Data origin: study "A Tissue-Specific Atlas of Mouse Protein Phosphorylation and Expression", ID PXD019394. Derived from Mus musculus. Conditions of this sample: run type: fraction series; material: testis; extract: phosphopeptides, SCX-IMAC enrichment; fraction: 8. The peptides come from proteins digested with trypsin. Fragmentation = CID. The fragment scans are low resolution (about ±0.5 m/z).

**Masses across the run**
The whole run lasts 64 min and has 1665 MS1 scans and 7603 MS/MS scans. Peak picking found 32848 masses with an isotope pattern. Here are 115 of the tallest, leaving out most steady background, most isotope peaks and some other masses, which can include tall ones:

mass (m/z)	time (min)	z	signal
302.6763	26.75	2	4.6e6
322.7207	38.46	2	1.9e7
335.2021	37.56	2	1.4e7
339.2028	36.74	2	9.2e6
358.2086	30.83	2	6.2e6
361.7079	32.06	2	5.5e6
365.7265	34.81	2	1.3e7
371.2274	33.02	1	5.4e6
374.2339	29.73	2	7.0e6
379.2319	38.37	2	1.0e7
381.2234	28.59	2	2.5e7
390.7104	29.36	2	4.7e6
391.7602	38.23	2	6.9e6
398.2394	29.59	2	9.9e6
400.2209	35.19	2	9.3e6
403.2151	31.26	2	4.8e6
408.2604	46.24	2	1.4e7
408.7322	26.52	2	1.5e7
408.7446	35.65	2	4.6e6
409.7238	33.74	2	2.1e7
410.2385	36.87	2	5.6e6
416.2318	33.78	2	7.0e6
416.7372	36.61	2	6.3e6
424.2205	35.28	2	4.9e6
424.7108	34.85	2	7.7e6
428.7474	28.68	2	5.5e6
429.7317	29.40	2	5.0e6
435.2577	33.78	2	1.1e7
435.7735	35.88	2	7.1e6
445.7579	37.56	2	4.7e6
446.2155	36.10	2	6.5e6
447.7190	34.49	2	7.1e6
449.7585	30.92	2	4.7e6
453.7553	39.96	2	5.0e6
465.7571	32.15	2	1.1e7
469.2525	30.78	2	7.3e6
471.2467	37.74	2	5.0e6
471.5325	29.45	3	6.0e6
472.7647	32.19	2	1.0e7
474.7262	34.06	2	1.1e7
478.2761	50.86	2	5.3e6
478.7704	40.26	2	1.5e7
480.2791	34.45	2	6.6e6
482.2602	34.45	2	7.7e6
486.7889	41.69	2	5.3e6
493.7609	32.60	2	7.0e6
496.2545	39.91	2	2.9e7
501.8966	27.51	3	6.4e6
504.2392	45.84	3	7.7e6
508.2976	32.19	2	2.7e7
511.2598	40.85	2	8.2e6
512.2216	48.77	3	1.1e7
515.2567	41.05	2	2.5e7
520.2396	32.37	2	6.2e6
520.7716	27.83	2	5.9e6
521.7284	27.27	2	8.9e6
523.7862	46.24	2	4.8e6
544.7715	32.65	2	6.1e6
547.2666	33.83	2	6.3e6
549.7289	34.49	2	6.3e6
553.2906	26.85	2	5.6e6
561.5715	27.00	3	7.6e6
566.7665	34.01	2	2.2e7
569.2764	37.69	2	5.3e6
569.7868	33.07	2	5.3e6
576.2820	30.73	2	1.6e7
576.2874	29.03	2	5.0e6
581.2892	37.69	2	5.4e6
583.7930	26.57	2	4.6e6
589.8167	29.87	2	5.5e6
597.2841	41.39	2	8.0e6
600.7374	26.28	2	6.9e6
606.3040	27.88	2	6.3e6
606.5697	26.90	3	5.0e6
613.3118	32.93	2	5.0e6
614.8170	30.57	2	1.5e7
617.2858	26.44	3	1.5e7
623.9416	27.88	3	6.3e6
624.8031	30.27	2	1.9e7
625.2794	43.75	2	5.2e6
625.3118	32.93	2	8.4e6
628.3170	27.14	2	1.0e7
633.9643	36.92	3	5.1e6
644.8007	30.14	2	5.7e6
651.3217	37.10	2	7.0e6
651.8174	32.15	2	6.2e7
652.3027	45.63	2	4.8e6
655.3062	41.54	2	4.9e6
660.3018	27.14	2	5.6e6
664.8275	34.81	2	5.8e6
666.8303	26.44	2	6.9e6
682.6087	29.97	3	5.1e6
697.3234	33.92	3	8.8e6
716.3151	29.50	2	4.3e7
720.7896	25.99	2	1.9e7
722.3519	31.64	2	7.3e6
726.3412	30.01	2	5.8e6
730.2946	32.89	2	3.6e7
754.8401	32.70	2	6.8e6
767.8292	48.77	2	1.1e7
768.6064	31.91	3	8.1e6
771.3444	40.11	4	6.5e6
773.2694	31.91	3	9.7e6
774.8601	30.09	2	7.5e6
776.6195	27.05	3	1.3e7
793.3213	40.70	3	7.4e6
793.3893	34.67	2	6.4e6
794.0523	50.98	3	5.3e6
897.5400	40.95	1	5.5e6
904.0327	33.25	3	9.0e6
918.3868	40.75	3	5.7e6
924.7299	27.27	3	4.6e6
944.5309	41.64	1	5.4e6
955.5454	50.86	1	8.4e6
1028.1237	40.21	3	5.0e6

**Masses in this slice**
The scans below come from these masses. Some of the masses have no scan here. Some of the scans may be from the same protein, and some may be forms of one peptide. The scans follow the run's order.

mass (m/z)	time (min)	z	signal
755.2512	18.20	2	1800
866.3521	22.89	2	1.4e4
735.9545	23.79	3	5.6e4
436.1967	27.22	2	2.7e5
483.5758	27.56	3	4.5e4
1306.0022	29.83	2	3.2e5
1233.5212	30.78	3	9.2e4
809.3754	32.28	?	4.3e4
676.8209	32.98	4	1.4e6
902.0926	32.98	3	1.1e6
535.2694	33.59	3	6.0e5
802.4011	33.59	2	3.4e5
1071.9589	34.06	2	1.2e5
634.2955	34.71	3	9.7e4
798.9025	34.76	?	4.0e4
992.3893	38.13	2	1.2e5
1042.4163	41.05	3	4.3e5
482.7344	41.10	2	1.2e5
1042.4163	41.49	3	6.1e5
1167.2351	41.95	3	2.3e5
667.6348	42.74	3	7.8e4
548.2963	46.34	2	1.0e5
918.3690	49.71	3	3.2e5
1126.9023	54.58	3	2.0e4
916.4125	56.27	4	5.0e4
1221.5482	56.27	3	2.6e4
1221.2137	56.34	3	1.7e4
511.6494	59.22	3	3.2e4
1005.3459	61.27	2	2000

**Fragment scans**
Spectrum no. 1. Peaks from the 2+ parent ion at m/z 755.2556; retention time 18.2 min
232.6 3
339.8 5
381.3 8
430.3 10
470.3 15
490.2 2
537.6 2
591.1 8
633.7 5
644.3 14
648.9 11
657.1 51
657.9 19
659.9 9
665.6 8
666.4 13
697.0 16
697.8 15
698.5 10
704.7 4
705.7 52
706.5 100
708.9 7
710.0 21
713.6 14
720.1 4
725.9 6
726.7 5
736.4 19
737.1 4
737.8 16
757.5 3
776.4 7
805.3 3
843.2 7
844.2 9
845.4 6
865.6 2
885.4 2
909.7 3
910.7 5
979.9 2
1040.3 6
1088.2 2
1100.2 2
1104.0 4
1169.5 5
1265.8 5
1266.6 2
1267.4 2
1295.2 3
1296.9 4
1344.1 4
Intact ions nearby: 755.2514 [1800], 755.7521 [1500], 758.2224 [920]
Call: not identified

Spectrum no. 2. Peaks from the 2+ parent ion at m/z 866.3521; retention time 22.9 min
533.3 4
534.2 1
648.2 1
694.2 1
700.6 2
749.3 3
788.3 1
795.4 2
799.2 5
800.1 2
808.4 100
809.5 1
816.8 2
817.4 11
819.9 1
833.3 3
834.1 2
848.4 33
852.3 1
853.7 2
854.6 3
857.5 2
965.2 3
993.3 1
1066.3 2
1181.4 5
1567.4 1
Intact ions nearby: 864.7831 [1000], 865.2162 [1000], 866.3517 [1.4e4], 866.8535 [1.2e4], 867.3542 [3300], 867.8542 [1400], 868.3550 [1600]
Call: ETNVS(+79.97)KEDTDQEEK
Reliability: leaning, 80%
Not ruled out: ET(+79.97)NVSKEDTDQEEK [doubtful, 10%]
The site of the modification is ambiguous.
From: PC4 and SFRS1-interacting protein (Psip1, Q99JF8)
Peaks accounted for, taking the likeliest candidate:
y4: 533.3
y6: 749.3
b8-H2O: 965.2
b10-H2O: 1181.4
parent-H3PO4 2+: 817.4
y4 isotope: 534.2

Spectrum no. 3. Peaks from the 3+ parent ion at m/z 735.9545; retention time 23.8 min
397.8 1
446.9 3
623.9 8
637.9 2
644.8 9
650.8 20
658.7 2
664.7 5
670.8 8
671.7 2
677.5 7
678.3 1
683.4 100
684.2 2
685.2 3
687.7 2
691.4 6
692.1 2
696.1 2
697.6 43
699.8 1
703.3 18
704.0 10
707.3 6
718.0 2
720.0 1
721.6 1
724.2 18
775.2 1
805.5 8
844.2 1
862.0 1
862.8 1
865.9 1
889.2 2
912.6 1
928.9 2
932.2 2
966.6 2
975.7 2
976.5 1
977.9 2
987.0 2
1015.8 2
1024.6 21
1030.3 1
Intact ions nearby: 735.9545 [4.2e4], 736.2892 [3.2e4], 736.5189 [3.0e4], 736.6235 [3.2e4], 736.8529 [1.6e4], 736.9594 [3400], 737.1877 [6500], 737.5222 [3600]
Call: GTPSSS(+79.97)PVS(+79.97)PQES(+79.97)PKHESK
Reliability: leaning, 70%
Not ruled out: GTPSS(+79.97)SPVS(+79.97)PQES(+79.97)PKHESK [doubtful, 15%]; GTPS(+79.97)SSPVS(+79.97)PQES(+79.97)PKHESK [doubtful, 5%]
The site of the modification is ambiguous.
From: Sorbin and SH3 domain-containing protein 1 (Sorbs1, Q62417)
Peaks accounted for, taking the likeliest candidate:
y7 2+: 446.9
y10 2+: 623.9
y13 2+: 805.5
y17 2+: 1024.6
y17 3+: 683.4
y17-H3PO4 3+ or y16 3+: 650.8
parent-H3PO4 3+: 703.3

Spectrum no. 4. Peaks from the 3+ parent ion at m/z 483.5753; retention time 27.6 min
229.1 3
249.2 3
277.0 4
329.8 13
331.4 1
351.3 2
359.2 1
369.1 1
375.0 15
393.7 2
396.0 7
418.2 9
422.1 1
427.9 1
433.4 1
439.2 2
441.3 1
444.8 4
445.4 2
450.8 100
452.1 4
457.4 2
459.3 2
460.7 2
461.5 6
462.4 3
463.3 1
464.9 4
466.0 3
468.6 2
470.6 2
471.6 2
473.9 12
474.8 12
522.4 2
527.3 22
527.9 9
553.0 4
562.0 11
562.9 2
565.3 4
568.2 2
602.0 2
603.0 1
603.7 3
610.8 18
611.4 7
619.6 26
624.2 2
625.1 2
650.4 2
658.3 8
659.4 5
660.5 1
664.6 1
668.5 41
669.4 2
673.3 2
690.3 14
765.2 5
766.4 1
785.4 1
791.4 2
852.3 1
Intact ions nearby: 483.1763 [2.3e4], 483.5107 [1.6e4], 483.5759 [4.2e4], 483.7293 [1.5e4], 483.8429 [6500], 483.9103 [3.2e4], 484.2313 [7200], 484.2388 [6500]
Call: IDS(+79.97)PGLKPASQQK
Reliability: confident, 99%
From: Tight junction protein 1 (Tjp1, P39447)
Peaks accounted for:
y6: 658.3
y6 2+: 329.8
y7 2+: 393.7
y10 2+: 527.3
y11 2+: 610.8
y12 2+: 668.5
b2: 229.1
b7: 791.4
b8 2+: 444.8
y11-H3PO4 2+: 562.0
y11-H3PO4 3+: 375.0
y12-H3PO4 2+: 619.6
b5-H3PO4: 452.1
b6-H3PO4: 565.3
b10-H3PO4 2+: 474.8

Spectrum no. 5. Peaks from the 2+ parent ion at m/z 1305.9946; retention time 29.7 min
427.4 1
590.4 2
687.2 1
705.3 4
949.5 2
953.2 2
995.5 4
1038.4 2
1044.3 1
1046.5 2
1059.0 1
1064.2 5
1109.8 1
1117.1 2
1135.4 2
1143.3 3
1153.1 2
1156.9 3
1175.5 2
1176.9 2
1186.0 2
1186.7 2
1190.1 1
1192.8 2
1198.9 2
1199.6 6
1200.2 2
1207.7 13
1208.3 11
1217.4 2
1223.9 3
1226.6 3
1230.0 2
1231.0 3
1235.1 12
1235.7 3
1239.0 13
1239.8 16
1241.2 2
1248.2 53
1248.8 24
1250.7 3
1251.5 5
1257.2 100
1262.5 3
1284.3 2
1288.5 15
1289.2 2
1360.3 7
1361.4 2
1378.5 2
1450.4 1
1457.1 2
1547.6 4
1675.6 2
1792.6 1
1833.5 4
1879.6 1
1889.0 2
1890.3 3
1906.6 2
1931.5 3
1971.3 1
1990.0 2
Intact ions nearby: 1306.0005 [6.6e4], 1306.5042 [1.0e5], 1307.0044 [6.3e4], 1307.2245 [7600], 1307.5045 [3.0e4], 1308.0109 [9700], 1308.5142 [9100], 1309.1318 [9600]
Call: NLAKPGVTS(+79.97)TSDS(+79.97)EDEDDQEGEK
Reliability: doubtful, 35%
Not ruled out: NLAKPGVT(+79.97)STSDS(+79.97)EDEDDQEGEK [doubtful, 20%]; NLAKPGVTSTS(+79.97)DS(+79.97)EDEDDQEGEK [doubtful, 20%]; NLAKPGVTST(+79.97)SDS(+79.97)EDEDDQEGEK [doubtful, 20%]
The site of the modification is ambiguous.
From: PC4 and SFRS1-interacting protein (Psip1, Q99JF8)
Peaks accounted for, taking the likeliest candidate:
y5: 590.4
y6: 705.3
y9: 1064.2
y11: 1360.3
y16: 1931.5
y20 2+: 1156.9
y22 2+: 1248.8
b12: 1251.5
b14: 1547.6
y9-H2O: 1046.5
y11-H3PO4: 1262.5
y16-H3PO4: 1833.5
y18-H3PO4 2+: 995.5
y21-H3PO4 2+: 1143.3
y22-H2O 2+: 1239.8
parent-H3PO4 2+: 1257.2
y11 isotope: 1361.4

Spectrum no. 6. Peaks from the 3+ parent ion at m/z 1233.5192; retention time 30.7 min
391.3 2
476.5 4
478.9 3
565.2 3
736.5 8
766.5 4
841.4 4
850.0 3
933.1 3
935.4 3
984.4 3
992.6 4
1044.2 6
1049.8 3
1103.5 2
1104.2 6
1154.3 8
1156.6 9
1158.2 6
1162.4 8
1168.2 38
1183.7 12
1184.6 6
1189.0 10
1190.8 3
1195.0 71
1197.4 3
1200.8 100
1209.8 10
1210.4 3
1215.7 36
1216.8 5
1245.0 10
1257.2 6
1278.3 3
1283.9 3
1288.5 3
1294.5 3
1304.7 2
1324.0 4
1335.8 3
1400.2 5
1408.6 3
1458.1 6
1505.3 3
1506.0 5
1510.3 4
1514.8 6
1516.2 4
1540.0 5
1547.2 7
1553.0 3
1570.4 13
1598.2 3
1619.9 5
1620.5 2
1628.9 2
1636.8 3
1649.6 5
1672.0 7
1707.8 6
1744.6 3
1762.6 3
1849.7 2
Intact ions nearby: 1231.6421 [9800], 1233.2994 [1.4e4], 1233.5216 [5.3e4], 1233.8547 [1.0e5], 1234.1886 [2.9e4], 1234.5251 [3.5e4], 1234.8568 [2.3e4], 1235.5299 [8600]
Call: NAVASVQNGPGGGTSSS(+79.97)SIGNASKSDES(+79.97)GAEETDKSR
Reliability: doubtful, 15%
Not ruled out: NAVASVQNGPGGGTSSSS(+79.97)IGNASKSDES(+79.97)GAEETDKSR [doubtful, 15%]; NAVASVQNGPGGGTS(+79.97)SSSIGNASKSDES(+79.97)GAEETDKSR [doubtful, 10%]; NAVASVQNGPGGGTSS(+79.97)SSIGNASKSDES(+79.97)GAEETDKSR [doubtful, 10%]
The site of the modification is ambiguous.
From: THO complex subunit 2 (Thoc2, B1AZI6), if the peptide is right
Peaks accounted for, taking the likeliest candidate:
y8: 935.4
y9: 992.6
y11: 1288.5
y21 2+: 1158.2
y23 2+: 1245.0
y25 2+: 1324.0
y29 2+: 1458.1
y32 2+: 1628.9
y34 2+: 1707.8
b9: 841.4
b14: 1210.4
b32 2+: 1547.2
y18-H3PO4: 1849.7
y31-H2O 2+: 1570.4
parent-H3PO4 3+: 1200.8

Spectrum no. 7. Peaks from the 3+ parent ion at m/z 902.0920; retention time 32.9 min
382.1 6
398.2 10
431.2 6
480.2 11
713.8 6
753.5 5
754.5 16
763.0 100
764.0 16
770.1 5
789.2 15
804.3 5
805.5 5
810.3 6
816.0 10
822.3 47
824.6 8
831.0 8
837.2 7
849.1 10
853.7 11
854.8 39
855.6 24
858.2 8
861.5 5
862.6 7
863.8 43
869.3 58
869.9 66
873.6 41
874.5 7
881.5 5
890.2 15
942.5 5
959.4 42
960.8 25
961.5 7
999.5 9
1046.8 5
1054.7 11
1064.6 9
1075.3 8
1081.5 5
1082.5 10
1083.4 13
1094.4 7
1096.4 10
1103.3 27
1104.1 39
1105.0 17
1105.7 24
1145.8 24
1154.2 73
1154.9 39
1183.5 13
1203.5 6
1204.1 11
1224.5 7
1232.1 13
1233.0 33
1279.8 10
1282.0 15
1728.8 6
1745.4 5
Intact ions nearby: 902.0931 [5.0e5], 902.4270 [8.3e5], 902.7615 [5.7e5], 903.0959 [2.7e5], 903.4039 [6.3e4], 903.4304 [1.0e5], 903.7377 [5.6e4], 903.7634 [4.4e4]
Call: AAVGVTGNDITT(+79.97)PPNKEPPPS(+79.97)PEKK
Reliability: confident, 98%
From: Microtubule-associated protein 4 (Map4, P27546)
Peaks accounted for:
y7: 862.6
y8: 959.4
y8 2+: 480.2
y13 2+: 763.0
y16 2+: 960.8
y18 2+: 1075.3
y19 2+: 1103.3
y20 2+: 1154.2
y21 2+: 1203.5
y22 2+: 1232.1
y23 2+: 1282.0
b5: 398.2
b11: 999.5
b17 2+: 873.6
b24 2+: 1279.8
y8-H3PO4: 861.5
y8-NH3: 942.5
y8-H3PO4 2+: 431.2
y13-H3PO4 2+: 713.8
y14-H3PO4 2+: 804.3
y19-H3PO4 2+: 1054.7
y22-H3PO4 2+: 1183.5
b10-NH3: 881.5
b12-H3PO4: 1082.5
b17-NH3: 1728.8
b17-H3PO4 2+: 824.6
y14 2+ or b24 3+: 853.7
y23 3+ or y15-H3PO4 2+: 854.8
parent-H3PO4 3+: 869.9

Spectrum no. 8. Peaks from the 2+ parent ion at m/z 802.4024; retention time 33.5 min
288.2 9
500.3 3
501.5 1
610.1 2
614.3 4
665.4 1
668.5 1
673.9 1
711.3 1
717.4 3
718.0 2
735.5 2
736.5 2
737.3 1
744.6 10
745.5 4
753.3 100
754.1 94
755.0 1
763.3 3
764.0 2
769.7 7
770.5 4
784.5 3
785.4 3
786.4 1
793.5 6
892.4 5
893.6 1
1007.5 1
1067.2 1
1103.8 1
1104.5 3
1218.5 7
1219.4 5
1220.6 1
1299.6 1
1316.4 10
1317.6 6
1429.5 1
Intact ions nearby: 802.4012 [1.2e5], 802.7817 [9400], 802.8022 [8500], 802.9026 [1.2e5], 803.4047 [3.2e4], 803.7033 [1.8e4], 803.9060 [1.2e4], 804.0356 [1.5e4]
Call: LGSQPIRAS(+79.97)NPDLR
Reliability: fairly confident, 90%
From: Traf2 and NCK-interacting protein kinase (Tnik, P83510)
Peaks accounted for:
y2: 288.2
y4: 500.3
y5: 614.3
y12 2+: 717.4
b12: 1316.4
y6-H2O: 763.3
b9-H3PO4: 892.4
b12-NH3: 1299.6
parent-H3PO4 2+: 753.3
parent-H2O 2+: 793.5
b9-H3PO4 isotope: 893.6
b12 isotope: 1317.6

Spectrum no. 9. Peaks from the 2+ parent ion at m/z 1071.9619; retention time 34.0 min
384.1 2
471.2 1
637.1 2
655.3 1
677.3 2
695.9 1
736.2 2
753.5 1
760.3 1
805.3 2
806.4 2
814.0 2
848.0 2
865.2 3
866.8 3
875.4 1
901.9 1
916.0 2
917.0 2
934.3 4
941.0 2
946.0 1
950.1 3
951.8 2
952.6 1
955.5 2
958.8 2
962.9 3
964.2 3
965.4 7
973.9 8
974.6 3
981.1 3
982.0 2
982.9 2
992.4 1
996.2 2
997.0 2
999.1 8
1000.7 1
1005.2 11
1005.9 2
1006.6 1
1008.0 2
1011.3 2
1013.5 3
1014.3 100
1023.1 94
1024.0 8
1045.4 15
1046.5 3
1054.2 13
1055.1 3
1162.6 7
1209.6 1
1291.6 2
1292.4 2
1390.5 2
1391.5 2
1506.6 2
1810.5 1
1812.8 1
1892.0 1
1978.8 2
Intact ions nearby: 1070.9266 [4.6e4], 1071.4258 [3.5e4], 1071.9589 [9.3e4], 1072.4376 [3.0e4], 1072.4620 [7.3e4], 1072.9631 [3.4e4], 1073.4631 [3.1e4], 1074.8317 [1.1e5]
Call: (-17.03)-QSNASS(+79.97)DVEVEEKETNVSK
Reliability: tentative, 60%
Not ruled out: (-17.03)-QSNAS(+79.97)SDVEVEEKETNVSK [doubtful, 25%]
The site of the modification is ambiguous.
From: PC4 and SFRS1-interacting protein (Psip1, Q99JF8)
Peaks accounted for, taking the likeliest candidate:
y8: 934.3
y10: 1162.6
y11: 1291.6
b9: 981.1
b18 2+: 999.1
y9-H2O: 1045.4
y16-H3PO4 2+: 866.8
b9-NH3: 964.2
b18-H2O: 1978.8
b18-H3PO4 2+: 950.1
parent-H3PO4 2+: 1023.1
b9 isotope: 982.0
y11 isotope: 1292.4

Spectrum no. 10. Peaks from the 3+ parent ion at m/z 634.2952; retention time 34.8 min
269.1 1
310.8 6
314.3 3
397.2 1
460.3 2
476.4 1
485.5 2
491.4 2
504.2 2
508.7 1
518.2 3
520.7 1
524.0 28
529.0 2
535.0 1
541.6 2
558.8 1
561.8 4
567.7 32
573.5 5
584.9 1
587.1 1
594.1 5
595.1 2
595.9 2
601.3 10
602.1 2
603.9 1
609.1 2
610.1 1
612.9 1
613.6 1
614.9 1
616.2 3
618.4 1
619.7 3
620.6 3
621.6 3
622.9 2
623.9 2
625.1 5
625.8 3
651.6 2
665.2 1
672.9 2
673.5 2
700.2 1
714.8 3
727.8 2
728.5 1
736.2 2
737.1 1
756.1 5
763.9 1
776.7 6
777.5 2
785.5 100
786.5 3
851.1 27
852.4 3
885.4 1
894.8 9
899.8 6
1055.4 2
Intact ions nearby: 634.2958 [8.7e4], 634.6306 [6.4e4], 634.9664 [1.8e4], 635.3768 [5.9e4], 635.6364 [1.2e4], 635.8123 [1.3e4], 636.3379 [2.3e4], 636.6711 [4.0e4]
Call: LSMPQSAAVNTT(+79.97)PPHNR
Reliability: leaning, 65%
Not ruled out: LSMPQSAAVNT(+79.97)TPPHNR [doubtful, 30%]
The site of the modification is ambiguous.
From: Ral GTPase-activating protein subunit beta (Ralgapb, Q8BQZ4)
Peaks accounted for, taking the likeliest candidate:
y5 2+: 310.8
y10 2+: 594.1
y14 2+: 785.5
y14 3+: 524.0
y15 2+: 851.1
y15 3+: 567.7
y16 2+: 894.8

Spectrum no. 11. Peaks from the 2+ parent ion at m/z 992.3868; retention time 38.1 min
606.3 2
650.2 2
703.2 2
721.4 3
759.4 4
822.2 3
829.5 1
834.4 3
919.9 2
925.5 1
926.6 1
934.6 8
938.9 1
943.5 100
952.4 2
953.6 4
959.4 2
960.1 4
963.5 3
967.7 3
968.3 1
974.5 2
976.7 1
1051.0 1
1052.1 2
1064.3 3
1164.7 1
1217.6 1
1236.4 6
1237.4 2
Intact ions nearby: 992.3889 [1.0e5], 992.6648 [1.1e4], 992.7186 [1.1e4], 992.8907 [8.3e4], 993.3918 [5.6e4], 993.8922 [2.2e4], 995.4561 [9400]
Call: (-17.03)-QPC(+57.02)PS(+79.97)DGDMVIDEDKSK
Reliability: fairly confident, 90%
From: PC4 and SFRS1-interacting protein (Psip1, Q99JF8)
Peaks accounted for:
y5: 606.3
y6: 721.4
y7: 834.4
y9: 1064.3
y11: 1236.4
y14-H3PO4 2+: 759.4
b6-H3PO4: 650.2
b8-H3PO4: 822.2
b10-H3PO4: 1052.1
parent-H3PO4 2+: 943.5
y11 isotope: 1237.4

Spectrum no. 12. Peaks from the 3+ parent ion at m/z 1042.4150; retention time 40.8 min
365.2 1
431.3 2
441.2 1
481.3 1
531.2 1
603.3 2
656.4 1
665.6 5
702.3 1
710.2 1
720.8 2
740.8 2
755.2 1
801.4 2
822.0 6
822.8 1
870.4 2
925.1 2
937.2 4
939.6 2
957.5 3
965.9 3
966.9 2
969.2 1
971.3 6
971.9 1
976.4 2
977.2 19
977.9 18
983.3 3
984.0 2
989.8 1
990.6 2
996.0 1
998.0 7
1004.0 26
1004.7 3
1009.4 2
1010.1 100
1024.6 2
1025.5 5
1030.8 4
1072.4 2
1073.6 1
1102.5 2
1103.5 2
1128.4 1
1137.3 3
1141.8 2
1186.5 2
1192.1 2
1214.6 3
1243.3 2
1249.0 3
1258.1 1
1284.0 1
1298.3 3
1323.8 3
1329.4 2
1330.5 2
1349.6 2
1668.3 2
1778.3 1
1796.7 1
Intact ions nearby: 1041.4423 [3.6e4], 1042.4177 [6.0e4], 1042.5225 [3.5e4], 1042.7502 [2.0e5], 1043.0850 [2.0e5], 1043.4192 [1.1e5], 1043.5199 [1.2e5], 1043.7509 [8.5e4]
Call: ASATSLS(+79.97)GS(+79.97)DSETEGKQPC(+57.02)SDDFKDAFK
Reliability: tentative, 40%
Not ruled out: ASATSLS(+79.97)GSDS(+79.97)ETEGKQPC(+57.02)SDDFKDAFK [doubtful, 10%]; AS(+79.97)ATSLSGS(+79.97)DSETEGKQPC(+57.02)SDDFKDAFK [doubtful, 5%]; ASATS(+79.97)LSGS(+79.97)DSETEGKQPC(+57.02)SDDFKDAFK [doubtful, 5%]
The site of the modification is ambiguous.
From: Cap-specific mRNA (nucleoside-2'-O-)-methyltransferase 1 (Cmtr1, Q9DBC3), if the peptide is right
Peaks accounted for, taking the likeliest candidate:
y11 2+: 665.6
y14 2+: 822.0
y16 2+: 937.2
y22 2+: 1298.3
b24 2+: 1323.8
y22-H3PO4 2+: 1249.0
a10: 1009.4
parent-H3PO4 3+: 1010.1

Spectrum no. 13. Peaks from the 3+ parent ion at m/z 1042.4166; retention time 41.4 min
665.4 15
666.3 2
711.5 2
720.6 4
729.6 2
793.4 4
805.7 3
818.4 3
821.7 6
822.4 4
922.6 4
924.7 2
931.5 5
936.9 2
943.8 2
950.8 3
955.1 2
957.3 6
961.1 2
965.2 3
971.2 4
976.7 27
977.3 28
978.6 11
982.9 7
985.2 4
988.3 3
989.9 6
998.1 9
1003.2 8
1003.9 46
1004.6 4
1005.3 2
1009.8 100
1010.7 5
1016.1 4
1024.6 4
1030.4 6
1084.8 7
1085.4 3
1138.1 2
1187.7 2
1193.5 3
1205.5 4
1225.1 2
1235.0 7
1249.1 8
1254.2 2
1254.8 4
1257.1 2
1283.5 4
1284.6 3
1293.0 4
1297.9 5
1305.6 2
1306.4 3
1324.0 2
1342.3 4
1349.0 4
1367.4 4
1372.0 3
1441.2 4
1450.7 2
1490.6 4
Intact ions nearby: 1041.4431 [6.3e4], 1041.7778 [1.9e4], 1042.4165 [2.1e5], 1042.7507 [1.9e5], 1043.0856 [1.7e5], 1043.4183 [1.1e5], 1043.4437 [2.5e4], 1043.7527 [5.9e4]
Call: ASATSLSGS(+79.97)DS(+79.97)ETEGKQPC(+57.02)SDDFKDAFK
Reliability: tentative, 50%
Not ruled out: ASATSLS(+79.97)GSDS(+79.97)ETEGKQPC(+57.02)SDDFKDAFK [doubtful, 20%]; ASATSLSGS(+79.97)DSET(+79.97)EGKQPC(+57.02)SDDFKDAFK [doubtful, 15%]; ASATSLS(+79.97)GSDSET(+79.97)EGKQPC(+57.02)SDDFKDAFK [doubtful, 5%]
The site of the modification is ambiguous.
From: Cap-specific mRNA (nucleoside-2'-O-)-methyltransferase 1 (Cmtr1, Q9DBC3)
Peaks accounted for, taking the likeliest candidate:
y11 2+: 665.4
y16 2+: 936.9
b10: 957.3
b19-H3PO4 2+: 978.6
b27-H3PO4 2+: 1441.2
parent-H3PO4 3+: 1009.8

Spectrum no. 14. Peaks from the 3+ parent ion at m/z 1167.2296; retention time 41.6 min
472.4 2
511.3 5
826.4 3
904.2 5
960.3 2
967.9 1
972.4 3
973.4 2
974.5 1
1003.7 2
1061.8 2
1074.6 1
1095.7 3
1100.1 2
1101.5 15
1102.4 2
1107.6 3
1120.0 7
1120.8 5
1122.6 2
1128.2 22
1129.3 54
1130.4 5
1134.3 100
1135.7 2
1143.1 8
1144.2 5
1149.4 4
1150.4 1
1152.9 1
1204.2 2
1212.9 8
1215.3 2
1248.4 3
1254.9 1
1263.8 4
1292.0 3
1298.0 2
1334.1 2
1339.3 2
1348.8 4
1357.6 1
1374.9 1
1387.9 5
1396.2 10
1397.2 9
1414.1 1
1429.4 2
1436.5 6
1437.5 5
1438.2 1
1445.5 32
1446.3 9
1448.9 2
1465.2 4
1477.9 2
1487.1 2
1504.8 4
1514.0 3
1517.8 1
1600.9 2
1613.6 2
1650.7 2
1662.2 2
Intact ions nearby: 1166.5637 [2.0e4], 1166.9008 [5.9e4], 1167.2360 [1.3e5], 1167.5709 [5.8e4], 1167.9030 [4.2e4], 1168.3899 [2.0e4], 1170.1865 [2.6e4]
Call: AKVET(+79.97)PPLSAS(+79.97)PPQ(+0.98)QRPPGPGTGDSAQTLPSLR selected as M+1
Reliability: leaning, 75%
Not ruled out: AKVET(+79.97)PPLSAS(+79.97)PPQQ(+0.98)RPPGPGTGDSAQTLPSLR selected as M+1 [doubtful, 5%]
From: TSC22 domain family protein 4 (Tsc22d4, Q9EQN3)
Peaks accounted for, taking the likeliest candidate:
y4: 472.4
y18 2+: 904.2
y23 2+: 1212.9
y25 2+: 1292.0
y28 2+: 1445.5
y32 3+: 1143.1
y23-H2O 2+: 1204.2
y29-H3PO4 2+: 1487.1
b5-H3PO4: 511.3
b29-H3PO4 2+: 1465.2
b30-H3PO4 2+: 1514.0
b22-H3PO4 2+ or y22 2+: 1129.3
parent-H3PO4 3+: 1134.3

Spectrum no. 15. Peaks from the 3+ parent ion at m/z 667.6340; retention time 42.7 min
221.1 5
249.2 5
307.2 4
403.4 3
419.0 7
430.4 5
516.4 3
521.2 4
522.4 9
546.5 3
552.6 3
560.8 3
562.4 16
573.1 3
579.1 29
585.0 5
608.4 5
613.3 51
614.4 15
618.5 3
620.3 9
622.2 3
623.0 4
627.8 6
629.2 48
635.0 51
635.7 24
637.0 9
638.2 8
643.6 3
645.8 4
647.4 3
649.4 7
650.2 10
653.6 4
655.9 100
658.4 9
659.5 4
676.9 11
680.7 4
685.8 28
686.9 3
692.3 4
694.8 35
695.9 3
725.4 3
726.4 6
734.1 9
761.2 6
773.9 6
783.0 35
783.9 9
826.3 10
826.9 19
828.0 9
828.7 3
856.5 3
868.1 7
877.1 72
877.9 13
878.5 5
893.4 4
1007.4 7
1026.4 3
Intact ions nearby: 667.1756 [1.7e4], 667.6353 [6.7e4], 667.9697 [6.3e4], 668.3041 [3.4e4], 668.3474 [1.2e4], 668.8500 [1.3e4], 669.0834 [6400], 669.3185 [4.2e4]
Call: TFTSPEKSPS(+79.97)PLQWC(+57.02)R
Reliability: fairly confident, 95%
From: SLAIN motif-containing protein 1 (Slain1, Q68FF7)
Peaks accounted for:
y3: 521.2
y4: 649.4
y7: 1026.4
y8 2+: 562.4
y12 2+: 783.0
y12 3+: 522.4
y13 2+: 826.3
y14 2+: 877.1
b2: 249.2
b8: 878.5
b11 2+: 620.3
b12 2+: 676.9
y11-H3PO4 2+: 685.8
b12-H3PO4 2+: 627.8
a2: 221.1
y12-H3PO4 2+ or y11 2+: 734.1
parent-H3PO4 3+: 635.0

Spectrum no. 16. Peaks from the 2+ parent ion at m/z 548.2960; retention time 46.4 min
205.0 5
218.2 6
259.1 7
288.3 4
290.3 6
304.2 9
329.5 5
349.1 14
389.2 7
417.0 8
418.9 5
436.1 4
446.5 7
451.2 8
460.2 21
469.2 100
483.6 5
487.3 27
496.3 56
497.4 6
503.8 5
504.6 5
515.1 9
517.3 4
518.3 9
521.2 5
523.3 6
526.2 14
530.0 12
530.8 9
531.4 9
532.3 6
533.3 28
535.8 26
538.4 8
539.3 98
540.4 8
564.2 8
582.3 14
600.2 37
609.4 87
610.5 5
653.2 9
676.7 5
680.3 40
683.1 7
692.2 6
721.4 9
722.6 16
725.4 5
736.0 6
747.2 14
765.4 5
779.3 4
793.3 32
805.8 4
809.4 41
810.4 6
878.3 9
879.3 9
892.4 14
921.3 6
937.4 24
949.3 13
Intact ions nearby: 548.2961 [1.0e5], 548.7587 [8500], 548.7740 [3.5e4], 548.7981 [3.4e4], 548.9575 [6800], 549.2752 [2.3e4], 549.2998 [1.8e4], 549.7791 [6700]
Call: SAQSILFMAK
Reliability: confident, 99%
From: Serine protease inhibitor A3K (Serpina3k, P07759)
Peaks accounted for:
y2: 218.2
y3: 349.1
y4: 496.3
y5: 609.4
y6: 722.6
y7: 809.4
y8: 937.4
b5: 487.3
b6: 600.2
b7: 747.2
b8: 878.3
b9: 949.3
b6-H2O: 582.3
a3: 259.1
y8 2+ or b5-H2O: 469.2
parent-H2O 2+: 539.3
y4 isotope: 497.4
y5 isotope: 610.5
y7 isotope: 810.4

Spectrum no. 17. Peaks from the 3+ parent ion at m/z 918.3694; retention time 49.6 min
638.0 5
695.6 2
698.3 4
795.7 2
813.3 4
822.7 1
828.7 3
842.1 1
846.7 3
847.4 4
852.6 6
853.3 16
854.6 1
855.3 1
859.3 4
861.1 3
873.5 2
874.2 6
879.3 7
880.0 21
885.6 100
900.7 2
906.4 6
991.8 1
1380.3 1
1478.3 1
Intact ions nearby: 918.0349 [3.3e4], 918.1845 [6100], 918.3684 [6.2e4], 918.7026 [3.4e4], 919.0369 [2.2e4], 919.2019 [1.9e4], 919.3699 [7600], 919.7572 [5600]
Call: GNGS(+79.97)GGSRENS(+79.97)TVDFSKVDMNFMR selected as M+1
Reliability: doubtful, 25%
Not ruled out: GNGS(+79.97)GGS(+79.97)RENSTVDFSKVDMNFMR selected as M+1 [doubtful, 20%]; GNGSGGS(+79.97)RENS(+79.97)TVDFSKVDMNFMR selected as M+1 [doubtful, 15%]; GNGS(+79.97)GGSRENST(+79.97)VDFSKVDMNFMR selected as M+1 [doubtful, 10%]
The site of the modification is ambiguous.
From: Sodium bicarbonate cotransporter 3 (Slc4a7, Q8BTY2), if the peptide is right
Peaks accounted for, taking the likeliest candidate:
y5: 698.3
y10 2+: 638.0
y13 2+: 795.7
y14 2+: 879.3
y22 3+: 861.1
b14-H3PO4: 1380.3
parent-H3PO4 3+: 885.6

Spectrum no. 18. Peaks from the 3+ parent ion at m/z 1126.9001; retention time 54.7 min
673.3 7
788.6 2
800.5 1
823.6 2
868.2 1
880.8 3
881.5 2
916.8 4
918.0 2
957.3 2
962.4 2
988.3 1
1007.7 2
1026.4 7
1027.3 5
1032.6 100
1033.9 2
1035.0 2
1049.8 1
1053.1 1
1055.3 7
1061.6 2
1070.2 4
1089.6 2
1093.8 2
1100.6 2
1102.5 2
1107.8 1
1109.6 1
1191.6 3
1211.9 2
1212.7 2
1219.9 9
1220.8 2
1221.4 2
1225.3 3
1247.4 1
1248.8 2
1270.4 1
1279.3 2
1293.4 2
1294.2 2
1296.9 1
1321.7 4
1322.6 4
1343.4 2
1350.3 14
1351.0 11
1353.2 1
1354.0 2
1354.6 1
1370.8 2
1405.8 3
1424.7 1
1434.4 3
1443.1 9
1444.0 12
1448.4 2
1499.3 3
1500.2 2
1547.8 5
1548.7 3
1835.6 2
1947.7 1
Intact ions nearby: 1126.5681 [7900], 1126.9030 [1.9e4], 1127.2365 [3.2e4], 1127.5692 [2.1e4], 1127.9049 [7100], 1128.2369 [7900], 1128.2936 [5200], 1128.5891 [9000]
Call: LGLPIGQGGFGC(+57.02)IYLADTNSSKPVGSDAPC(+57.02)VVK selected as M+1
Reliability: fairly confident, 90%
From: Serine/threonine-protein kinase VRK1 (Vrk1, Q80X41)
Peaks accounted for:
y6: 673.3
y16 2+: 823.6
y17 2+: 880.8
y18 2+: 916.8
y23 2+: 1219.9
y24 2+: 1293.4
y25 2+: 1321.7
y26 2+: 1350.3
y28 2+: 1443.1
y29 2+: 1499.3
y30 2+: 1547.8
y30 3+: 1032.6
y31 3+: 1070.2
b21 2+: 1061.6

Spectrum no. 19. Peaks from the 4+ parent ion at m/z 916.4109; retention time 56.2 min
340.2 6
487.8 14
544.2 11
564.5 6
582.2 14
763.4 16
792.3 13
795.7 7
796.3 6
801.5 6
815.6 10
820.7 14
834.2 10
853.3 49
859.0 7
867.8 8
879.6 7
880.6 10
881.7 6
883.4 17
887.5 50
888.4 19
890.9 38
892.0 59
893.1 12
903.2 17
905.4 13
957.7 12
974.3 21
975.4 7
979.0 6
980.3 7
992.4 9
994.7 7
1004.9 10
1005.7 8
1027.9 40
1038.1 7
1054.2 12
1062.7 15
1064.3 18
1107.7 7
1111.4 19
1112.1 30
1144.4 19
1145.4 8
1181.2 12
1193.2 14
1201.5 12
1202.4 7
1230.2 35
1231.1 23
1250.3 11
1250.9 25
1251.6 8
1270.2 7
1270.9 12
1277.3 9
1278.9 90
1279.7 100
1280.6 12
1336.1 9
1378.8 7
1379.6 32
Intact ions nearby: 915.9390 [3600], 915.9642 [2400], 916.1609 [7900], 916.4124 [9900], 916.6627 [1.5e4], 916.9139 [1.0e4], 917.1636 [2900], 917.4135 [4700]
Call: NPEIQPLLSLGDYS(+79.97)T(+79.97)DEEEDEFLDKQHVIK selected as M+1
Reliability: fairly confident, 90%
Not ruled out: NPEIQPLLSLGDY(+79.97)ST(+79.97)DEEEDEFLDKQHVIK selected as M+1 [doubtful, 5%]
The site of the modification is ambiguous.
From: Zinc finger B-box domain-containing protein 1 (Zbbx, Q0P5X5)
Peaks accounted for, taking the likeliest candidate:
y13 2+: 815.6
y16 2+: 1027.9
y17 2+: 1111.4
y18 2+: 1193.2
y19 2+: 1250.9
y19 3+: 834.2
y20 2+: 1278.9
y20 3+: 853.3
y21 3+: 890.9
y23 3+: 957.7
b5: 582.2
b6 2+: 340.2
b7: 792.3
b8: 905.4
b9: 992.4
y16-H3PO4 2+: 979.0
y17-H3PO4 2+: 1062.7
y19-H3PO4 2+: 1201.5
y19-H3PO4 3+: 801.5
y20-H3PO4 2+: 1230.2
y20-H2O 2+: 1270.2
b8-H2O: 887.5
parent-H3PO4 4+: 892.0
b8-H2O isotope: 888.4

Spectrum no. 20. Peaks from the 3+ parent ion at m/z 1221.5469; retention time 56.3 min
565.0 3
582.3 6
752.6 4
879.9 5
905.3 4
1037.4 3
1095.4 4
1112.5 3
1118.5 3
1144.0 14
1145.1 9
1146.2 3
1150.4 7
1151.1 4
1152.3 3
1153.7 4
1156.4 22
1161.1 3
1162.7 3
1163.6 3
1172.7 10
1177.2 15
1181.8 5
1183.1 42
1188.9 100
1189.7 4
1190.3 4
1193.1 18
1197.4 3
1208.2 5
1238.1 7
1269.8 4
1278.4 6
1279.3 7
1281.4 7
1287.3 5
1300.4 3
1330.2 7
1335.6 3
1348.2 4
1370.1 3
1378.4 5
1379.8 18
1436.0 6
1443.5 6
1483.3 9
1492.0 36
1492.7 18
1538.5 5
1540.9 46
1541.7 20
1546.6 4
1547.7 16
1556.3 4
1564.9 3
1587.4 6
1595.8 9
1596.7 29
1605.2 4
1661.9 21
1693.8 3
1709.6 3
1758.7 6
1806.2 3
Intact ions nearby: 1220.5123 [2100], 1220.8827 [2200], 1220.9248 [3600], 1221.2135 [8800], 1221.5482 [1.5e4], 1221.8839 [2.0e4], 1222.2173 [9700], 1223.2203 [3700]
Call: NPEIQPLLSLGDYS(+79.97)T(+79.97)DEEEDEFLDKQHVIK selected as M+1
Reliability: tentative, 40%
Not ruled out: NPEIQPLLSLGDY(+79.97)S(+79.97)TDEEEDEFLDKQHVIK selected as M+1 [doubtful, 30%]; NPEIQPLLSLGDY(+79.97)ST(+79.97)DEEEDEFLDKQ(+0.98)HVIK [doubtful, 5%]; NPEIQPLLSLGDY(+79.97)ST(+79.97)DEEEDEFLDKQHVIK selected as M+1 [doubtful, 5%]
From: Zinc finger B-box domain-containing protein 1 (Zbbx, Q0P5X5)
Peaks accounted for, taking the likeliest candidate:
y6: 752.6
y14 2+: 879.9
y18 2+: 1193.1
y21 2+: 1335.6
y25 2+: 1540.9
y29 3+: 1183.1
b5: 582.3
b11: 1162.7
b29 3+: 1172.7
y18-H3PO4 2+: 1144.0
y22-H3PO4 2+: 1330.2
y24-H3PO4 2+: 1443.5
y24-H2O 2+: 1483.3
y26-H2O 2+: 1595.8
y29-H2O 3+: 1177.2
b29-H3PO4 2+: 1709.6
y24 2+ or y25-H3PO4 2+: 1492.0
parent-H3PO4 3+: 1188.9

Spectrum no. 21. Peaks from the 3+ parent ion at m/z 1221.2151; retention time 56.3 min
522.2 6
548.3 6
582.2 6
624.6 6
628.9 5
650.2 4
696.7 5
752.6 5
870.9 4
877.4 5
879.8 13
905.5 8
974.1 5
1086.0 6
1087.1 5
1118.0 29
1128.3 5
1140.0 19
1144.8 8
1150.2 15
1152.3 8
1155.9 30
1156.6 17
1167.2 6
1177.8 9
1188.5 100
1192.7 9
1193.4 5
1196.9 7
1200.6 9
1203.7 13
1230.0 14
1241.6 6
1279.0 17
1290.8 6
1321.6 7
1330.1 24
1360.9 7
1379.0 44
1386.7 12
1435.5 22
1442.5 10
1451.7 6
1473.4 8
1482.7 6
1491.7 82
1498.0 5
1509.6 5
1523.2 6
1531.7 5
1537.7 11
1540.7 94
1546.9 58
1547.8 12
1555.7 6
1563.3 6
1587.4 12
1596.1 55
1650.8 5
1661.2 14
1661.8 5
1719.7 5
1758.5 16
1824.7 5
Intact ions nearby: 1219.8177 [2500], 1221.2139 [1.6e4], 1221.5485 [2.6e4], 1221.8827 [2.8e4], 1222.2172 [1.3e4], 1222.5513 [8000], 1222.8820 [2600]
Call: NPEIQPLLSLGDY(+79.97)S(+79.97)TDEEEDEFLDKQHVIK
Reliability: tentative, 40%
Not ruled out: NPEIQPLLSLGDYS(+79.97)T(+79.97)DEEEDEFLDKQHVIK [doubtful, 35%]; NPEIQPLLSLGDY(+79.97)ST(+79.97)DEEEDEFLDKQHVIK [doubtful, 15%]
The site of the modification is ambiguous.
From: Zinc finger B-box domain-containing protein 1 (Zbbx, Q0P5X5)
Peaks accounted for, taking the likeliest candidate:
y6: 752.6
y10 2+: 628.9
y14 2+: 879.8
y20 2+: 1279.0
y22 2+: 1379.0
y23 2+: 1435.5
y25 2+: 1540.7
y27 2+: 1661.2
b5: 582.2
b8: 905.5
b20 2+: 1203.7
b29 2+: 1758.5
y19-H2O 2+: 1241.6
y20-H3PO4 2+: 1230.0
y22-H3PO4 2+: 1330.1
y23-H3PO4 2+: 1386.7
y25-H2O 2+: 1531.7
y26-H3PO4 2+: 1555.7
b29-H3PO4 3+: 1140.0
y25-H3PO4 2+ or y24 2+: 1491.7
y26-H2O 2+ or y26-NH3 2+: 1596.1
parent-H3PO4 3+: 1188.5

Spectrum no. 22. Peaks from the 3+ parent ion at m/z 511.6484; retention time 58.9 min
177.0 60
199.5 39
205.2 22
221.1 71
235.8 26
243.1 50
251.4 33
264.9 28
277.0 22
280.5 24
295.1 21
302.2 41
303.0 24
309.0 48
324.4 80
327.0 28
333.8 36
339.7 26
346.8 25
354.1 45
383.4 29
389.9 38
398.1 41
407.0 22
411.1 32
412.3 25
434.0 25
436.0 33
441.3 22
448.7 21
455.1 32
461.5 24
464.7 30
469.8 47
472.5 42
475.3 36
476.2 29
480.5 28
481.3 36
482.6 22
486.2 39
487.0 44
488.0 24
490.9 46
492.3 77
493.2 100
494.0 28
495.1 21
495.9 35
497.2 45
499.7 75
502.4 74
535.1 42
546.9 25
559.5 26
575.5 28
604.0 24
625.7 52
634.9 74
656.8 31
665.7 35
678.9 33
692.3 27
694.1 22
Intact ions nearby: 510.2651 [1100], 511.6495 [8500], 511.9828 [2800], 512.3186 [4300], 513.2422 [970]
Call: unidentified

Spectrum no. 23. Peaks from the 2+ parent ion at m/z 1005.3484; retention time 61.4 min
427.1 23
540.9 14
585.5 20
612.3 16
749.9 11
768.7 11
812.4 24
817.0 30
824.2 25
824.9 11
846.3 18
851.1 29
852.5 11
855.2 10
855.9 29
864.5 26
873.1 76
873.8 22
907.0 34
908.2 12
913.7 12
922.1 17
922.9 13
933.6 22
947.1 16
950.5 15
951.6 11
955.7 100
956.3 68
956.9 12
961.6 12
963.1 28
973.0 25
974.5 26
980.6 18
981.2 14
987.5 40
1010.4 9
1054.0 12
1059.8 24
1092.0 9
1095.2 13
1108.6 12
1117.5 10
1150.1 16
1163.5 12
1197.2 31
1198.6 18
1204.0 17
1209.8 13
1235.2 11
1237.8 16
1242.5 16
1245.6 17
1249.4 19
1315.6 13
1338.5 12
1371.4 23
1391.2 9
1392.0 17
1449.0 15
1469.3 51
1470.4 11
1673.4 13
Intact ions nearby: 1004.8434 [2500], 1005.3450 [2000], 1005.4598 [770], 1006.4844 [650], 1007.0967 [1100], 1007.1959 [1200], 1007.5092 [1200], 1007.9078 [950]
Call: none found

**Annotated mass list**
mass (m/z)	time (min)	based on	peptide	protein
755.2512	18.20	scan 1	unassigned	-
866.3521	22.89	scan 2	ETNVS(+79.97)KEDTDQEEK (site uncertain)	Psip1
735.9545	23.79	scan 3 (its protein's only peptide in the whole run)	GTPSSS(+79.97)PVS(+79.97)PQES(+79.97)PKHESK (site uncertain)	Sorbs1 (rests on one peptide)
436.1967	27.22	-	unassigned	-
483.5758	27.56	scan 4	IDS(+79.97)PGLKPASQQK	Tjp1
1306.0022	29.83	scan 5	NLAKPGVTS(+79.97)TSDS(+79.97)EDEDDQEGEK (site uncertain)	Psip1
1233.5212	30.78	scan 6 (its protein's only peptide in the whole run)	NAVASVQNGPGGGTSSS(+79.97)SIGNASKSDES(+79.97)GAEETDKSR (only a guess)	Thoc2, if the peptide is right (rests on one peptide)
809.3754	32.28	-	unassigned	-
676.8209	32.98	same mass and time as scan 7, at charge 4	AAVGVTGNDITT(+79.97)PPNKEPPPS(+79.97)PEKK	Map4
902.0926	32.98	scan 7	AAVGVTGNDITT(+79.97)PPNKEPPPS(+79.97)PEKK	Map4
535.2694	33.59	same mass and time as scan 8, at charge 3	LGSQPIRAS(+79.97)NPDLR	Tnik
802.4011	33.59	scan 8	LGSQPIRAS(+79.97)NPDLR	Tnik
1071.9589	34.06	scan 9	(-17.03)-QSNASS(+79.97)DVEVEEKETNVSK (site uncertain)	Psip1
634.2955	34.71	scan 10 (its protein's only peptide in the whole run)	LSMPQSAAVNTT(+79.97)PPHNR (site uncertain)	Ralgapb (rests on one peptide)
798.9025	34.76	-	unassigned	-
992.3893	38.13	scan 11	(-17.03)-QPC(+57.02)PS(+79.97)DGDMVIDEDKSK	Psip1
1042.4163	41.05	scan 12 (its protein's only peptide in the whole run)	ASATSLS(+79.97)GS(+79.97)DSETEGKQPC(+57.02)SDDFKDAFK (only a guess)	Cmtr1, if the peptide is right (rests on one peptide)
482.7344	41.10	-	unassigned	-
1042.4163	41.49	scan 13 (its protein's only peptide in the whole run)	ASATSLSGS(+79.97)DS(+79.97)ETEGKQPC(+57.02)SDDFKDAFK (site uncertain)	Cmtr1 (rests on one peptide)
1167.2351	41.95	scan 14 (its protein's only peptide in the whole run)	AKVET(+79.97)PPLSAS(+79.97)PPQ(+0.98)QRPPGPGTGDSAQTLPSLR selected as M+1 (uncertain)	Tsc22d4 (rests on one peptide)
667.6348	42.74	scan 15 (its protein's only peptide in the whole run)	TFTSPEKSPS(+79.97)PLQWC(+57.02)R	Slain1 (rests on one peptide)
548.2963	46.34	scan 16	SAQSILFMAK	Serpina3k
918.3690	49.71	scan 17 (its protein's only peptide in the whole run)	GNGS(+79.97)GGSRENS(+79.97)TVDFSKVDMNFMR selected as M+1 (only a guess)	Slc4a7, if the peptide is right (rests on one peptide)
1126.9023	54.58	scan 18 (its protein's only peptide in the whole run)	LGLPIGQGGFGC(+57.02)IYLADTNSSKPVGSDAPC(+57.02)VVK selected as M+1	Vrk1 (rests on one peptide)
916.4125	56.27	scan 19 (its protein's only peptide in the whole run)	NPEIQPLLSLGDYS(+79.97)T(+79.97)DEEEDEFLDKQHVIK selected as M+1 (site uncertain)	Zbbx (rests on one peptide)
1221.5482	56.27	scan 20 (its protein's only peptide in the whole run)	NPEIQPLLSLGDYS(+79.97)T(+79.97)DEEEDEFLDKQHVIK selected as M+1 (modification uncertain)	Zbbx (rests on one peptide)
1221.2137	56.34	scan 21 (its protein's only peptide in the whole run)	NPEIQPLLSLGDY(+79.97)S(+79.97)TDEEEDEFLDKQHVIK (site uncertain)	Zbbx (rests on one peptide)
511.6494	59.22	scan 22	unassigned	-
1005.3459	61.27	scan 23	unassigned	-

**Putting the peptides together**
- Scans 2, 5, 9 and 11: 4 peptides of PC4 and SFRS1-interacting protein (Psip1, Q99JF8). These scans cover residues 101-127, 201-217 and 262-284 of its 528 residues.